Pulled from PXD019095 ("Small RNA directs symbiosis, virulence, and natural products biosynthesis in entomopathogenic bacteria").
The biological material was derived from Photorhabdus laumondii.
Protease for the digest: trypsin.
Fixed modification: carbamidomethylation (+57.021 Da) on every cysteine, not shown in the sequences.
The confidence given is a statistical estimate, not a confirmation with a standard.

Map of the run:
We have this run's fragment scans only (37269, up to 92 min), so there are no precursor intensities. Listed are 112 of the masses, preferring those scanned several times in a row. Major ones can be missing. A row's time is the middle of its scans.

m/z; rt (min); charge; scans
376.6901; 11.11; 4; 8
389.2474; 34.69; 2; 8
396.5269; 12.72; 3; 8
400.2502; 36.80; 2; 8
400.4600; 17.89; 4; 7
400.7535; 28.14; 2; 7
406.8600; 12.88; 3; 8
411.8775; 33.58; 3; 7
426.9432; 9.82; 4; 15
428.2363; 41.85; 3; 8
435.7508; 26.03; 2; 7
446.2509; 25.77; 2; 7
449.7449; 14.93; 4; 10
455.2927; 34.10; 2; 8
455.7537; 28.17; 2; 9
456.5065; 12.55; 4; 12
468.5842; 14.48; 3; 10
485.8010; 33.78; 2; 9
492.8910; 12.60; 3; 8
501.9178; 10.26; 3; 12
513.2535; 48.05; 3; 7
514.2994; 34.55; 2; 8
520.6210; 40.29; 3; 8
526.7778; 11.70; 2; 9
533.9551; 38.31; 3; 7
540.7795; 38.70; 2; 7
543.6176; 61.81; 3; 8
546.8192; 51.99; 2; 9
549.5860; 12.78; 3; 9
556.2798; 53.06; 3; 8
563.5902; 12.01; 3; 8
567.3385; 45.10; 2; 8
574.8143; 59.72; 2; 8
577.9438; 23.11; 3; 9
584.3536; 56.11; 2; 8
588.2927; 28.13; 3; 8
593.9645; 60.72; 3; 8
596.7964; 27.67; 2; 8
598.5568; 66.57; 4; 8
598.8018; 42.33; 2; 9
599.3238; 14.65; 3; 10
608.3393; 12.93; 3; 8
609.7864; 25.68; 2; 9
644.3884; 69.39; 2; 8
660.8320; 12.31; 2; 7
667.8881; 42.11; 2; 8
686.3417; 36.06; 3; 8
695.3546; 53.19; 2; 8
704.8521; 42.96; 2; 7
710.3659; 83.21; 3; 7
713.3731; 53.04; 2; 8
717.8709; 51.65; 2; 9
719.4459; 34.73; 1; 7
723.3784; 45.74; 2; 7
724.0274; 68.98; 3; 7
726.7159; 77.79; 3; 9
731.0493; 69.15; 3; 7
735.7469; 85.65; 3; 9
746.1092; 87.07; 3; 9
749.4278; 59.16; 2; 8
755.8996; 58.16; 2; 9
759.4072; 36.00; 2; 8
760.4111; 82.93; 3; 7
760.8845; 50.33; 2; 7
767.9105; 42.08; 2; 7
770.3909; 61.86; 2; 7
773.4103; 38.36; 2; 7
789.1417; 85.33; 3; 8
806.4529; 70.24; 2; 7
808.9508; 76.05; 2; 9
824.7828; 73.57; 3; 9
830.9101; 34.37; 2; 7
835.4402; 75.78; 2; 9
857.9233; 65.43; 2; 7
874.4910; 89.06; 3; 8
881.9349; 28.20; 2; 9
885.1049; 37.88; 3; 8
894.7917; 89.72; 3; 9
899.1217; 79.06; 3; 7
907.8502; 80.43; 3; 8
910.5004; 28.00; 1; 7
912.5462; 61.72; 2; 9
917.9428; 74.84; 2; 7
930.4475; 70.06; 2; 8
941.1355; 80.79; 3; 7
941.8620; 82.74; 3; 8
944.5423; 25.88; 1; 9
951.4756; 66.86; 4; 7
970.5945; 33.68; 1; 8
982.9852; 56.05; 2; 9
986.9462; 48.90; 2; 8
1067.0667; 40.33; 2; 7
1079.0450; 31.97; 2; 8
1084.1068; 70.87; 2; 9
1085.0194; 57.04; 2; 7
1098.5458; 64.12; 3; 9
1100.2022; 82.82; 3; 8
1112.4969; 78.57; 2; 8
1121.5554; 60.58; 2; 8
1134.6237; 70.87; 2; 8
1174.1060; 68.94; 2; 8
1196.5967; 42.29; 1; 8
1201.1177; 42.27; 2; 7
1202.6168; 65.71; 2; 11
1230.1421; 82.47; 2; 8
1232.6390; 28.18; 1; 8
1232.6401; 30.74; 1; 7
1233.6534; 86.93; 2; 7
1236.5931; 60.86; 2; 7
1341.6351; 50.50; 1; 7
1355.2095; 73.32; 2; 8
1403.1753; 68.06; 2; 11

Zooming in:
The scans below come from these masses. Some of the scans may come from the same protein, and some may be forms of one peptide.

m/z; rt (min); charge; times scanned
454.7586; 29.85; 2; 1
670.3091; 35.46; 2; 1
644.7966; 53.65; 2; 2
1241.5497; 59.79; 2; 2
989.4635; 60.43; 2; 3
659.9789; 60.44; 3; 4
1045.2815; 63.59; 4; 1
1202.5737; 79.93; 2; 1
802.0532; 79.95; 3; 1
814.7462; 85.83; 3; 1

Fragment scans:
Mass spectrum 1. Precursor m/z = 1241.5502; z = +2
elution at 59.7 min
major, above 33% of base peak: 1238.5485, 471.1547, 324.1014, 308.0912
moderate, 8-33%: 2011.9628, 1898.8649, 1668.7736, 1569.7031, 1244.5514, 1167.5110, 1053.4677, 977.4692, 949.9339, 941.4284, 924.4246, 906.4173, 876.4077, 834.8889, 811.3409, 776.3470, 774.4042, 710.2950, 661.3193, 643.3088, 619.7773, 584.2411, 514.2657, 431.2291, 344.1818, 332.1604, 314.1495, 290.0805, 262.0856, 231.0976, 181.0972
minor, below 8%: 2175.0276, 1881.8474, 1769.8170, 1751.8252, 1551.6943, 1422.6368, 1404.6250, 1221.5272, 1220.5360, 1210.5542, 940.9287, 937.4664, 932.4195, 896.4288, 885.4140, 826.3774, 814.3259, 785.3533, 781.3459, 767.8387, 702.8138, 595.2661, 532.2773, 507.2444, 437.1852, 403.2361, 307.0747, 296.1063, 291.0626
Top hit: TCPVHDTIENAPSFVTEIYCE (very high, 99%)
What each peak is: 1238.5485 (b11) | 308.0912 (y2) | 471.1547 (y3) | 324.1014 (int YC) | 1167.5110 (b10) | 924.4246 (b8) | 1668.7736 (b15) | 1053.4677 (b9) | 661.3193 (int PSFVTE) | 1898.8649 (b17) | 344.1818 (int TIE) | 906.4173 (b8-H2O) | 1244.5514 (y10) | 431.2291 (int PSFV) | 710.2950 (b6) | 811.3409 (b7) | 941.4284 (b17-NH3(2+)) | 290.0805 (y2-H2O) | 1569.7031 (b14) | 262.0856 (b2) | 776.3470 (b14-H2O(2+)) | 584.2411 (y4) | 231.0976 (int TE) | 876.4077 (b16-H2O(2+)) | 834.8889 (b15(2+)) | 332.1604 (int PSF) | 314.1495 (int PSF-H2O) | 619.7773 (b11(2+)) | 949.9339 (b17(2+)) | 1210.5542 (a11) | 595.2661 (b5) | 814.3259 (y6) | 940.9287 (b17-H2O(2+)) | 1221.5272 (b11-NH3) | 296.1063 (int YC-CO) | 1422.6368 (b13) | 1220.5360 (b11-H2O) | 437.1852 (int IYC) | 1551.6943 (b14-H2O) | 885.4140 (b16(2+)) | 785.3533 (b14(2+)) | 532.2773 (int PSFVT) | 507.2444 (int TEIY) | 1881.8474 (b17-NH3) | 702.8138 (b13-H2O(2+)) | 826.3774 (b15-NH3(2+)) | 1769.8170 (b16) | 896.4288 (a8) | 1404.6250 (b13-H2O)

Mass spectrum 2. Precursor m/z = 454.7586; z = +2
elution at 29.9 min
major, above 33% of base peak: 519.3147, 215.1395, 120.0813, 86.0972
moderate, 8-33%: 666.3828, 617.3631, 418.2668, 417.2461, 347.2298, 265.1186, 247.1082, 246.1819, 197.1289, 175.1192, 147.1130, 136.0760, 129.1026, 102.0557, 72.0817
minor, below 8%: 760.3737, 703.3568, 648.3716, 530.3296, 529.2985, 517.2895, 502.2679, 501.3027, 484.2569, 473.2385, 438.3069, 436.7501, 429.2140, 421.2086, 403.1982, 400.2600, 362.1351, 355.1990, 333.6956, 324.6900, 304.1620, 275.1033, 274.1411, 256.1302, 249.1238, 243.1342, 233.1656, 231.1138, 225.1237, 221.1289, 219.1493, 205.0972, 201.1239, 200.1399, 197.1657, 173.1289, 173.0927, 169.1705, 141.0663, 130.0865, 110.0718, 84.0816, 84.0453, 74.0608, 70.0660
Top hit: ELFTATVK (very high, 99%)
What each peak is: 120.0813 (Imm-F) | 215.1395 (a2) | 86.0972 (Imm-L/I) | 519.3147 (y5) | 666.3828 (y6) | 418.2668 (y4) | 147.1130 (y1) | 129.1026 (y1-H2O) | 347.2298 (y3) | 72.0817 (Imm-V) | 102.0557 (a1) | 246.1819 (y2) | 225.1237 (b2-H2O) | 221.1289 (int FT-CO) | 249.1238 (int FT) | 243.1342 (b2) | 84.0453 (Imm-E-H2O) | 130.0865 (y1-NH3) | 333.6956 (y6(2+)) | 648.3716 (y6-H2O) | 84.0816 (Imm-K-NH3) | 324.6900 (y6-H2O(2+)) | 473.2385 (b4-H2O) | 400.2600 (y4-H2O) | 201.1239 (y4-NH3(2+)) | 501.3027 (y5-H2O) | 274.1411 (int TAT) | 74.0608 (Imm-T) | 173.0927 (int TA) | 421.2086 (int FTAT) | 231.1138 (int FT-H2O) | 256.1302 (int TAT-H2O)

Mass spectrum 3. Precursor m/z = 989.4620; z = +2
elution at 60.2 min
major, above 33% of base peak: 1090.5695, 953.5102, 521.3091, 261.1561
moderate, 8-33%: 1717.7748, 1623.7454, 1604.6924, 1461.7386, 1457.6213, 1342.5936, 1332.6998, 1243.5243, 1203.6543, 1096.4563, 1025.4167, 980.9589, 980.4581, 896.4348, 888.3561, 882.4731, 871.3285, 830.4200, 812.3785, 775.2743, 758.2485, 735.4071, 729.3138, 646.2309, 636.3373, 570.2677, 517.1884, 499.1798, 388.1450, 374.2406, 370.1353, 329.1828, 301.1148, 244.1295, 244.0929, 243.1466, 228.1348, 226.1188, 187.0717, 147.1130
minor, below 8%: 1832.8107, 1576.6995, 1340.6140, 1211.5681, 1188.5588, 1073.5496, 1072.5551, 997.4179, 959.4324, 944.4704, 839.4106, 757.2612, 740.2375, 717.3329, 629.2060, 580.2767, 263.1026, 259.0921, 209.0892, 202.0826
Top hit: ADNSEEEIHAFVDFINK (very high, 99%)
What each peak is: 261.1561 (y2) | 1090.5695 (y9) | 521.3091 (y4) | 953.5102 (y8) | 1457.6213 (b13) | 1096.4563 (b10) | 1025.4167 (b9) | 882.4731 (y7) | 636.3373 (y5) | 1604.6924 (b14) | 147.1130 (y1) | 374.2406 (y3) | 775.2743 (b7) | 244.1295 (y2-NH3) | 1243.5243 (b11) | 1203.6543 (y10) | 1717.7748 (b15) | 980.9589 (precursor-NH3(2+)) | 1342.5936 (b12) | 735.4071 (y6) | 1461.7386 (y12) | 896.4348 (y15(2+)) | 758.2485 (b7-NH3) | 1332.6998 (y11) | 301.1148 (b3) | 388.1450 (b4) | 888.3561 (b8) | 228.1348 (int IN) | 729.3138 (b13(2+)) | 187.0717 (b2) | 243.1466 (y2-H2O) | 499.1798 (b5-H2O) | 517.1884 (b5) | 646.2309 (b6) | 980.4581 (precursor-H2O(2+)) | 370.1353 (b4-H2O) | 871.3285 (b8-NH3) | 997.4179 (a9) | 757.2612 (b7-H2O) | 839.4106 (y14(2+)) | 202.0826 (int NS) | 1073.5496 (y9-NH3) | 259.0921 (int EE) | 629.2060 (b6-NH3) | 1072.5551 (y9-H2O) | 263.1026 (int DF)
Likely co-fragmented peptide: GEGIPWEGNYSSWLEQK/2 at m/z 990.46, with 244.0929 (b3) | 1211.5681 (y10) | 1340.6140 (y11) | 1576.6995 (b14) | 1623.7454 (y13)

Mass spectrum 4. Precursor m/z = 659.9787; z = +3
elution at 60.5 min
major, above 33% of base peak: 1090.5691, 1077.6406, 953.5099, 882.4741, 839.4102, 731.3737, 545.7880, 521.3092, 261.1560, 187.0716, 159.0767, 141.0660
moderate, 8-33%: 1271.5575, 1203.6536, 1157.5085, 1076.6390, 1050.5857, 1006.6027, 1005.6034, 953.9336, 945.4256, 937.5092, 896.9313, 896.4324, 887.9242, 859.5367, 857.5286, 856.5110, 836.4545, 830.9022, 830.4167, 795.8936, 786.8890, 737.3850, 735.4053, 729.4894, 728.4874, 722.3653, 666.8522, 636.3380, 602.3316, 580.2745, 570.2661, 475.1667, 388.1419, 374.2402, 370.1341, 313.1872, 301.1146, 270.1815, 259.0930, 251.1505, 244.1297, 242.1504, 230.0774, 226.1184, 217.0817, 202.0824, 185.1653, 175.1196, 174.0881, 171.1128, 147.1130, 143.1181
The same neutral mass as scan 3, in a different charge state and at about the same time. Shared peaks include that scan's y5, y6, y7, y8, y9, y10, y14(2+) and y15(2+).
Top hit: ADNSEEEIHAFVDFINK (very high, 99%)
What each peak is: 261.1560 (y2) | 187.0716 (b2) | 159.0767 (a2) | 953.5099 (y8) | 1090.5691 (y9) | 882.4741 (y7) | 731.3737 (y12(2+)) | 839.4102 (y14(2+)) | 521.3092 (y4) | 545.7880 (y9(2+)) | 896.9313 (y15(2+) iso1) | 636.3380 (y5) | 795.8936 (y13(2+)) | 147.1130 (y1) | 887.9242 (y15-NH3(2+)) | 896.4324 (y15(2+)) | 722.3653 (y12-H2O(2+)) | 244.1297 (y2-NH3) | 735.4053 (y6) | 202.0824 (int NS) | 374.2402 (y3) | 230.0774 (int DN) | 666.8522 (y11(2+)) | 786.8890 (y13-H2O(2+)) | 301.1146 (b3) | 259.0930 (int EE) | 1203.6536 (y10) | 475.1667 (int SEEE) | 602.3316 (y10(2+)) | 945.4256 (y16-NH3(2+)) | 217.0817 (int SE) | 388.1419 (int EEE) | 830.9022 (y14-NH3(2+)) | 251.1505 (int IH) | 370.1341 (b4-H2O) | 174.0881 (int NS-CO)

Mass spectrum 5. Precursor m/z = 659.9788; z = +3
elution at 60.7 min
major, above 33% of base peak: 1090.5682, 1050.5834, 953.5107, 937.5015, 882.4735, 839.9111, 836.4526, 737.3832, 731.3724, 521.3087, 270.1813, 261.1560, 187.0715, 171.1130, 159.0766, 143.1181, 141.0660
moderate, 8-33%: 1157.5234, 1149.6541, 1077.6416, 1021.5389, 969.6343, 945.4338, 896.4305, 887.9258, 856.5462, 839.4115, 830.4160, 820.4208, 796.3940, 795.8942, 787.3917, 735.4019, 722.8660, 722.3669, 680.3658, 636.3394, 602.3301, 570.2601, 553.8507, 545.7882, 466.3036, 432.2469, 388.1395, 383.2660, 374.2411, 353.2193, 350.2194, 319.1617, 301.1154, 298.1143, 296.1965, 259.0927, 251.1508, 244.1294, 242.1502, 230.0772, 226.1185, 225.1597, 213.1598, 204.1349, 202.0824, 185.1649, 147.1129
Same precursor as scan 4 and at about the same time. Recurring here: that scan's y8, y9, y9(2+), y10(2+), y12(2+), y13(2+), y14(2+) and y15(2+).
Top hit: ADNSEEEIHAFVDFINK (very high, 99%)
What each peak is: 261.1560 (y2) | 187.0715 (b2) | 159.0766 (a2) | 953.5107 (y8) | 1090.5682 (y9) | 839.9111 (y14(2+) iso1) | 731.3724 (y12(2+)) | 521.3087 (y4) | 882.4735 (y7) | 839.4115 (y14(2+)) | 545.7882 (y9(2+)) | 147.1129 (y1) | 796.3940 (y13(2+) iso1) | 636.3394 (y5) | 795.8942 (y13(2+)) | 896.4305 (y15(2+)) | 735.4019 (y6) | 244.1294 (y2-NH3) | 887.9258 (y15-NH3(2+)) | 202.0824 (int NS) | 230.0772 (int DN) | 722.8660 (y12-NH3(2+)) | 945.4338 (y16-NH3(2+)) | 722.3669 (y12-H2O(2+)) | 374.2411 (y3) | 301.1154 (b3) | 602.3301 (y10(2+)) | 251.1508 (int IH) | 259.0927 (int EE) | 388.1395 (int EEE)

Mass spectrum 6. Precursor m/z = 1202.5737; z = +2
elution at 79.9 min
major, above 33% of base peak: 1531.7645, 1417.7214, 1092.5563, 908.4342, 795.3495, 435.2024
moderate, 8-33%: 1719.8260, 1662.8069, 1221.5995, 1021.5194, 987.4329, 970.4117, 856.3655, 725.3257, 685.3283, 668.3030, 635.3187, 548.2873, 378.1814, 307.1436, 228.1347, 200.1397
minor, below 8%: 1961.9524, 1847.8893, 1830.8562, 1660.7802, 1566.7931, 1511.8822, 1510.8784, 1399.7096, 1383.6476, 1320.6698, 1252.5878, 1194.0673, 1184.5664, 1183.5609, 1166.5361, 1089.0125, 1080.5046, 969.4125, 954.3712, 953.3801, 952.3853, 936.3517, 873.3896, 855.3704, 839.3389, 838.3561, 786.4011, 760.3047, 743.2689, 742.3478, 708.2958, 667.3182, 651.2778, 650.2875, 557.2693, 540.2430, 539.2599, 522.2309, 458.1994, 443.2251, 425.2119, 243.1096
Top hit: NLGGTNQGMNPVEALLCSLGACK (very high, 99%)
What each peak is: 1417.7214 (y13) | 795.3495 (y7) | 435.2024 (y4) | 908.4342 (y8) | 1531.7645 (y14) | 1092.5563 (y10) | 1221.5995 (y11) | 1719.8260 (y16) | 635.3187 (y6) | 1021.5194 (y9) | 307.1436 (y2) | 987.4329 (b10) | 228.1347 (b2) | 668.3030 (b7-NH3) | 548.2873 (y5) | 856.3655 (b9-NH3) | 1662.8069 (y15) | 725.3257 (b8-NH3) | 200.1397 (a2) | 970.4117 (b10-NH3) | 685.3283 (b7) | 378.1814 (y3) | 873.3896 (b9) | 557.2693 (b6) | 1320.6698 (y12) | 1399.7096 (y13-H2O) | 742.3478 (b8) | 443.2251 (b5) | 1830.8562 (y17-NH3) | 1847.8893 (y17) | 1184.5664 (b12 iso1) | 540.2430 (b6-NH3) | 539.2599 (b6-H2O) | 1080.5046 (y21-NH3(2+)) | 1166.5361 (b12-NH3) | 1183.5609 (b12) | 1194.0673 (precursor-NH3(2+)) | 1383.6476 (b14) | 243.1096 (int NQ) | 1089.0125 (y21(2+)) | 425.2119 (b5-H2O) | 667.3182 (b7-H2O)

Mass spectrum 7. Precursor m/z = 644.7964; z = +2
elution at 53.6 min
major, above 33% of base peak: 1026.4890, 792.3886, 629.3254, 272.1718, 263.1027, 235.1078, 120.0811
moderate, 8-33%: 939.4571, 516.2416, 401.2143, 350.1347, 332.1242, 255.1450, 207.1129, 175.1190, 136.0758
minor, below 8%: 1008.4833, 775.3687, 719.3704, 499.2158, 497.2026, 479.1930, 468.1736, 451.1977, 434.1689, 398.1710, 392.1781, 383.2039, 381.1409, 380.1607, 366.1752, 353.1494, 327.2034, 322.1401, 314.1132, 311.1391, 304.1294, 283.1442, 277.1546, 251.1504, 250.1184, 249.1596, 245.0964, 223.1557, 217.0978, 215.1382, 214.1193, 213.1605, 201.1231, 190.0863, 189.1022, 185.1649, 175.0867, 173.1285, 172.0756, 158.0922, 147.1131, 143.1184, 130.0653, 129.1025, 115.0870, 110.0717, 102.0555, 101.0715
Top hit: DFSFYLDEPR (very high, 99%)
What each peak is: 235.1078 (a2) | 792.3886 (y6) | 272.1718 (y2) | 1026.4890 (y8) | 629.3254 (y5) | 120.0811 (Imm-F) | 263.1027 (b2) | 332.1242 (b3-H2O) | 939.4571 (y7) | 516.2416 (y4) | 401.2143 (y3) | 350.1347 (b3) | 136.0758 (Imm-Y) | 255.1450 (y2-NH3) | 175.1190 (y1) | 479.1930 (b4-H2O) | 283.1442 (int FY-CO) | 398.1710 (int SFY) | 383.2039 (y3-H2O) | 249.1596 (int YL-CO) | 311.1391 (int FY) | 322.1401 (a3) | 380.1607 (int SFY-H2O) | 1008.4833 (y8-H2O) | 392.1781 (int YLD) | 277.1546 (int YL) | 102.0555 (Imm-E) | 158.0922 (y1-NH3) | 499.2158 (y4-NH3) | 497.2026 (b4) | 775.3687 (y6-NH3)

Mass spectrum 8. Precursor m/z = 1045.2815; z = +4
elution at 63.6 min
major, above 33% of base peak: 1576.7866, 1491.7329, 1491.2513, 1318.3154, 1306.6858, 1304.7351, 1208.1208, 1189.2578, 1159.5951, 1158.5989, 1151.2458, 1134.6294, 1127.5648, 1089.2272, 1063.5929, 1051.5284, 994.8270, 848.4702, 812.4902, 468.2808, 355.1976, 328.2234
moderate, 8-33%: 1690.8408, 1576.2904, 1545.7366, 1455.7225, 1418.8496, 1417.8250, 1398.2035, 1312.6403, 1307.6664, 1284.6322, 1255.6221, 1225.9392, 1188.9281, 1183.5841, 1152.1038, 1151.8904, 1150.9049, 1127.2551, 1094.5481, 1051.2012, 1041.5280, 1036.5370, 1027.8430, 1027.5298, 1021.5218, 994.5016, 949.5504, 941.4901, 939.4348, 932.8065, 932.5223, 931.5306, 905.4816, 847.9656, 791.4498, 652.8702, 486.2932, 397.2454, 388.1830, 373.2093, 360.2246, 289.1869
Top hit: no peptide assigned

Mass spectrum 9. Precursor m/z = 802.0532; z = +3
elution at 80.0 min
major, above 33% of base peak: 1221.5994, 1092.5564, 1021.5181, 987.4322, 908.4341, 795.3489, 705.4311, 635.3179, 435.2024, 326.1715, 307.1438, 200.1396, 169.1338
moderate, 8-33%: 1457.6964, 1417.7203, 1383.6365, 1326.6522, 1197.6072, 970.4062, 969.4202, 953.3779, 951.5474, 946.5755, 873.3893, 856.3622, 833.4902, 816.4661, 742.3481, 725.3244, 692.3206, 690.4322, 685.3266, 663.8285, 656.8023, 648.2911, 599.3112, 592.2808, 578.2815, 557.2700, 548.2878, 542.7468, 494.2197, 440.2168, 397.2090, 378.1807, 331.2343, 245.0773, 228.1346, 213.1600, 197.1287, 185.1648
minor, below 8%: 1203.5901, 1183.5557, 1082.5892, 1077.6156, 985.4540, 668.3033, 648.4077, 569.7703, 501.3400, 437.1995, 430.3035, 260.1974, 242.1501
The same neutral mass as scan 6, in a different charge state and at about the same time. Recurring here: that scan's y5, y6, y7, y8, y9, y10, y11 and y13.
Top hit: NLGGTNQGMNPVEALLCSLGACK (very high, 99%)
What each peak is: 795.3489 (y7) | 908.4341 (y8) | 987.4322 (b10) | 435.2024 (y4) | 1221.5994 (y11) | 635.3179 (y6) | 200.1396 (a2) | 326.1715 (int PVE) | 1092.5564 (y10) | 169.1338 (int PV-CO) | 1021.5181 (y9) | 307.1438 (y2) | 970.4062 (b10-NH3) | 228.1346 (b2) | 548.2878 (y5) | 378.1807 (y3) | 873.3893 (b9) | 197.1287 (int PV) | 397.2090 (int PVEA) | 1417.7203 (y13) | 856.3622 (b9-NH3) | 1383.6365 (b14) | 685.3266 (b7) | 742.3481 (b8) | 969.4202 (b10-H2O) | 725.3244 (b8-NH3) | 440.2168 (int NPVE) | 557.2700 (b6) | 668.3033 (b7-NH3) | 242.1501 (int LGA) | 1183.5557 (b12) | 1203.5901 (y11-H2O)
Likely co-fragmented peptide: IVGIHGIGFGMDEMLQGFAVALK/3 at m/z 801.76, with 213.1600 (b2) | 260.1974 (y2) | 331.2343 (y3) | 430.3035 (y4) | 501.3400 (y5) | 648.4077 (y6) | 690.4322 (b7) | 705.4311 (y7) | 833.4902 (y8) | 946.5755 (y9) | 951.5474 (b10) | 1077.6156 (y10) | 1082.5892 (b11) | 1197.6072 (b12) | 1326.6522 (b13) | 1457.6964 (b14)

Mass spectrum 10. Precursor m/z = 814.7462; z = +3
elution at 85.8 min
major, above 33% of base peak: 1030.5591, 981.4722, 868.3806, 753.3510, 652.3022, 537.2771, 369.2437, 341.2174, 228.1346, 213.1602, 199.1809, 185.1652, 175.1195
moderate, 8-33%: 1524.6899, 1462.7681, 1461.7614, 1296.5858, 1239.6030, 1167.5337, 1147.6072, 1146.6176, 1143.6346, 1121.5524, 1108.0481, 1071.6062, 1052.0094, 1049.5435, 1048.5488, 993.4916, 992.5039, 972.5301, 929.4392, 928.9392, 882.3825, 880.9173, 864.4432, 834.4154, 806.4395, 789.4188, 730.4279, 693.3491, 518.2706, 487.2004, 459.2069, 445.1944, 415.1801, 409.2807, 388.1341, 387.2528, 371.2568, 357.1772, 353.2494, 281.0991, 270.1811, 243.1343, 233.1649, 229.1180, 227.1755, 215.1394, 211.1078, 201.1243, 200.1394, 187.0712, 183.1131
Top hit: INLIDIHVDLEGELDTDGFTGR (very high, 99%)
What each peak is: 228.1346 (b2) | 868.3806 (y8) | 753.3510 (y7) | 537.2771 (y5) | 652.3022 (y6) | 981.4722 (y9) | 341.2174 (b3) | 175.1195 (y1) | 200.1394 (a2) | 929.4392 (y17-NH3(2+) iso1) | 1462.7681 (b13 iso1) | 928.9392 (y17-NH3(2+)) | 1524.6899 (y14) | 459.2069 (int ELDT) | 1167.5337 (y11) | 211.1078 (b2-NH3) | 1461.7614 (b13) | 1108.0481 (y20(2+)) | 415.1801 (int DLEG) | 880.9173 (y16(2+)) | 445.1944 (int LDTD) | 1296.5858 (y12)

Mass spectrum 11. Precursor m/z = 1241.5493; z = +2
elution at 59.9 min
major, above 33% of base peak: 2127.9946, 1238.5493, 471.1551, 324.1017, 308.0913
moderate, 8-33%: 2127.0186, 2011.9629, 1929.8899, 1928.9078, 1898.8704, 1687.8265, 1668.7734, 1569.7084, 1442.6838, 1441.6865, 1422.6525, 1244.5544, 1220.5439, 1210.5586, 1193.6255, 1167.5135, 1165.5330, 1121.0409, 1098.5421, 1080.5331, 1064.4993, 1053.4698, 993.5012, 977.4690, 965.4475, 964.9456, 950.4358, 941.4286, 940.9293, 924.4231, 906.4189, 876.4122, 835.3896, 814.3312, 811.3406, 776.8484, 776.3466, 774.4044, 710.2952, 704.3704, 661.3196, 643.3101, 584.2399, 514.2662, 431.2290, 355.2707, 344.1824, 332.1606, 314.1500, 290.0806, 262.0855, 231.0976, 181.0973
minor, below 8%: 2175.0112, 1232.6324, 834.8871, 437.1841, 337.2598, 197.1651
The same precursor as scan 1 and at about the same time. Recurring here: that scan's b15, b15(2+), b17, y2, y3, y4, y6 and y10.
Top hit: TCPVHDTIENAPSFVTEIYCE (very high, 99%)
What each peak is: 1238.5493 (b11) | 308.0913 (y2) | 471.1551 (y3) | 324.1017 (int YC) | 1167.5135 (b10) | 1668.7734 (b15) | 924.4231 (b8) | 1053.4698 (b9) | 2011.9629 (b18) | 661.3196 (int PSFVTE) | 1898.8704 (b17) | 1244.5544 (y10) | 906.4189 (b8-H2O) | 1569.7084 (b14) | 431.2290 (int PSFV) | 344.1824 (int TIE) | 811.3406 (b7) | 776.8484 (b14-NH3(2+)) | 584.2399 (y4) | 941.4286 (b17-NH3(2+)) | 876.4122 (b16-H2O(2+)) | 262.0855 (b2) | 710.2952 (b6) | 776.3466 (b14-H2O(2+)) | 290.0806 (y2-H2O) | 835.3896 (b15(2+) iso1) | 231.0976 (int TE) | 1210.5586 (a11) | 1220.5439 (b11-H2O) | 332.1606 (int PSF) | 940.9293 (b17-H2O(2+)) | 814.3312 (y6) | 314.1500 (int PSF-H2O) | 834.8871 (b15(2+)) | 2175.0112 (b19) | 437.1841 (int IYC)

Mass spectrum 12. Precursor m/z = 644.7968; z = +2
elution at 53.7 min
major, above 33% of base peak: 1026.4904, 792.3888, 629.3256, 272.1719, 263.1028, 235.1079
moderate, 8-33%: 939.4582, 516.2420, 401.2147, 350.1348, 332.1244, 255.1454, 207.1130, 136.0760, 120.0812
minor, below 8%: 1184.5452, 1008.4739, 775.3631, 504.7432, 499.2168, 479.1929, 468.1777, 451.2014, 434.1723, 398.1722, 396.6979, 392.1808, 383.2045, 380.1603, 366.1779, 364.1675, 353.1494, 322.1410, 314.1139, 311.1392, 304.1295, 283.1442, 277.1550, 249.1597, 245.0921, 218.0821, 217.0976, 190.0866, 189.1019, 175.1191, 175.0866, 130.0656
Same precursor as scan 7 and at about the same time. The peaks in common include scan 7's y1, y2, y3, y4, y5, y6, y7 and y8.
Top hit: DFSFYLDEPR (very high, 99%)
What each peak is: 235.1079 (a2) | 792.3888 (y6) | 1026.4904 (y8) | 272.1719 (y2) | 629.3256 (y5) | 263.1028 (b2) | 120.0812 (Imm-F) | 332.1244 (b3-H2O) | 939.4582 (y7) | 516.2420 (y4) | 401.2147 (y3) | 350.1348 (b3) | 136.0760 (Imm-Y) | 255.1454 (y2-NH3) | 479.1929 (b4-H2O) | 175.1191 (y1) | 283.1442 (int FY-CO) | 398.1722 (int SFY) | 380.1603 (int SFY-H2O) | 249.1597 (int YL-CO) | 311.1392 (int FY) | 383.2045 (y3-H2O) | 322.1410 (a3) | 277.1550 (int YL) | 392.1808 (int YLD) | 1008.4739 (y8-H2O) | 245.0921 (b2-H2O) | 775.3631 (y6-NH3) | 499.2168 (y4-NH3) | 504.7432 (y8-H2O(2+)) | 396.6979 (y6(2+))

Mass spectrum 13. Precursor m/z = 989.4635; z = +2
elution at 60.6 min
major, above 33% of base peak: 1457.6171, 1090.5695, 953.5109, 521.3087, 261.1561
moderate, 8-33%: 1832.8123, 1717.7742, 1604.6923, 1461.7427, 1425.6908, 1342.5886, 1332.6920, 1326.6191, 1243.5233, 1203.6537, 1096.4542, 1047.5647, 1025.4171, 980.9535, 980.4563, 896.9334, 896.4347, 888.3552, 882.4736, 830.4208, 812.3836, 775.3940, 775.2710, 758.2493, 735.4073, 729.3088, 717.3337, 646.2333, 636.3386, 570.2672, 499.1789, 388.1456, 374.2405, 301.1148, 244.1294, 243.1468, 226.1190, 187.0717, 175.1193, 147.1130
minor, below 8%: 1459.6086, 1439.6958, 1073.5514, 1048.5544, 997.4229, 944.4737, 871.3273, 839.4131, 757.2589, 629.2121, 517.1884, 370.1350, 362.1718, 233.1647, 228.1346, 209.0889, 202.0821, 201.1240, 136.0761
Same neutral mass as scan 4, at another charge and at about the same time. The peaks in common include scan 4's y5, y6, y7, y8, y9, y10, y14(2+) and y15(2+).
Top hit: ADNSEEEIHAFVDFINK (very high, 99%)
What each peak is: 261.1561 (y2) | 1090.5695 (y9) | 521.3087 (y4) | 953.5109 (y8) | 1457.6171 (b13) | 636.3386 (y5) | 1096.4542 (b10) | 1025.4171 (b9) | 882.4736 (y7) | 1604.6923 (b14) | 147.1130 (y1) | 374.2405 (y3) | 244.1294 (y2-NH3) | 1243.5233 (b11) | 775.2710 (b7) | 1203.6537 (y10) | 1717.7742 (b15) | 1342.5886 (b12) | 1332.6920 (y11) | 896.9334 (y15(2+) iso1) | 735.4073 (y6) | 1461.7427 (y12) | 758.2493 (b7-NH3) | 980.9535 (precursor-NH3(2+)) | 729.3088 (b13(2+)) | 388.1456 (b4) | 301.1148 (b3) | 896.4347 (y15(2+)) | 888.3552 (b8) | 243.1468 (y2-H2O) | 499.1789 (b5-H2O) | 646.2333 (b6) | 980.4563 (precursor-H2O(2+)) | 187.0717 (b2) | 871.3273 (b8-NH3) | 517.1884 (b5) | 202.0821 (int NS) | 370.1350 (b4-H2O) | 839.4131 (y14(2+)) | 629.2121 (b6-NH3) | 997.4229 (a9) | 757.2589 (b7-H2O) | 228.1346 (int IN) | 1073.5514 (y9-NH3) | 362.1718 (int FVD)

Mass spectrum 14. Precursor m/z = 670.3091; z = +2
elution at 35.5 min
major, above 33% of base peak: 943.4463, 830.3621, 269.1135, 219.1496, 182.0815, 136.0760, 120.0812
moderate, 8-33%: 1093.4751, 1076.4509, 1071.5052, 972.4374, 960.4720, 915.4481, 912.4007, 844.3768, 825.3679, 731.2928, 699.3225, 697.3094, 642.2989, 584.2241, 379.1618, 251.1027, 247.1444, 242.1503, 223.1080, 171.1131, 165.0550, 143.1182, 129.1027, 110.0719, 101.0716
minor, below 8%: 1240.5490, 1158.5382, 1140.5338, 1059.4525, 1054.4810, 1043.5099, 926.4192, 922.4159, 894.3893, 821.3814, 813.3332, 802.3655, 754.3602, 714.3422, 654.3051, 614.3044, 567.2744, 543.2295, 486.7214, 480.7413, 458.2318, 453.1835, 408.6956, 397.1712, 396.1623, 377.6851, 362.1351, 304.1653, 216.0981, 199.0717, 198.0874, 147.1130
Top hit: no peptide assigned

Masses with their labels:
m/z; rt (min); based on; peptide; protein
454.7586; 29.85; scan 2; ELFTATVK; OsmC family peroxiredoxin (A0A6L9JJH6)
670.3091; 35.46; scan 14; no label; -
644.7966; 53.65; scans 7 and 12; DFSFYLDEPR; OsmC family peroxiredoxin (A0A6L9JJH6)
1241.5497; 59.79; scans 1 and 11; TCPVHDTIENAPSFVTEIYCE; OsmC family peroxiredoxin (A0A6L9JJH6)
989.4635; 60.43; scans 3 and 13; ADNSEEEIHAFVDFINK; OsmC family peroxiredoxin (A0A6L9JJH6)
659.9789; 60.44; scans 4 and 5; ADNSEEEIHAFVDFINK; OsmC family peroxiredoxin (A0A6L9JJH6)
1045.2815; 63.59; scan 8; no label; -
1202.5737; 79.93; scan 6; NLGGTNQGMNPVEALLCSLGACK; OsmC family peroxiredoxin (A0A6L9JJH6)
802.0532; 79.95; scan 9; NLGGTNQGMNPVEALLCSLGACK; OsmC family peroxiredoxin (A0A6L9JJH6)
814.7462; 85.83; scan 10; INLIDIHVDLEGELDTDGFTGR; OsmC family peroxiredoxin (A0A6L9JJH6)

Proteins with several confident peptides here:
- Scans 1, 2, 3, 4, 5, 6, 7, 9, 10, 11, 12 and 13: 6 peptides of OsmC family peroxiredoxin (GPY51_04025, A0A6L9JJH6). These scans cover residues 4-11, 24-56, 69-90 and 109-146 of its 146 residues.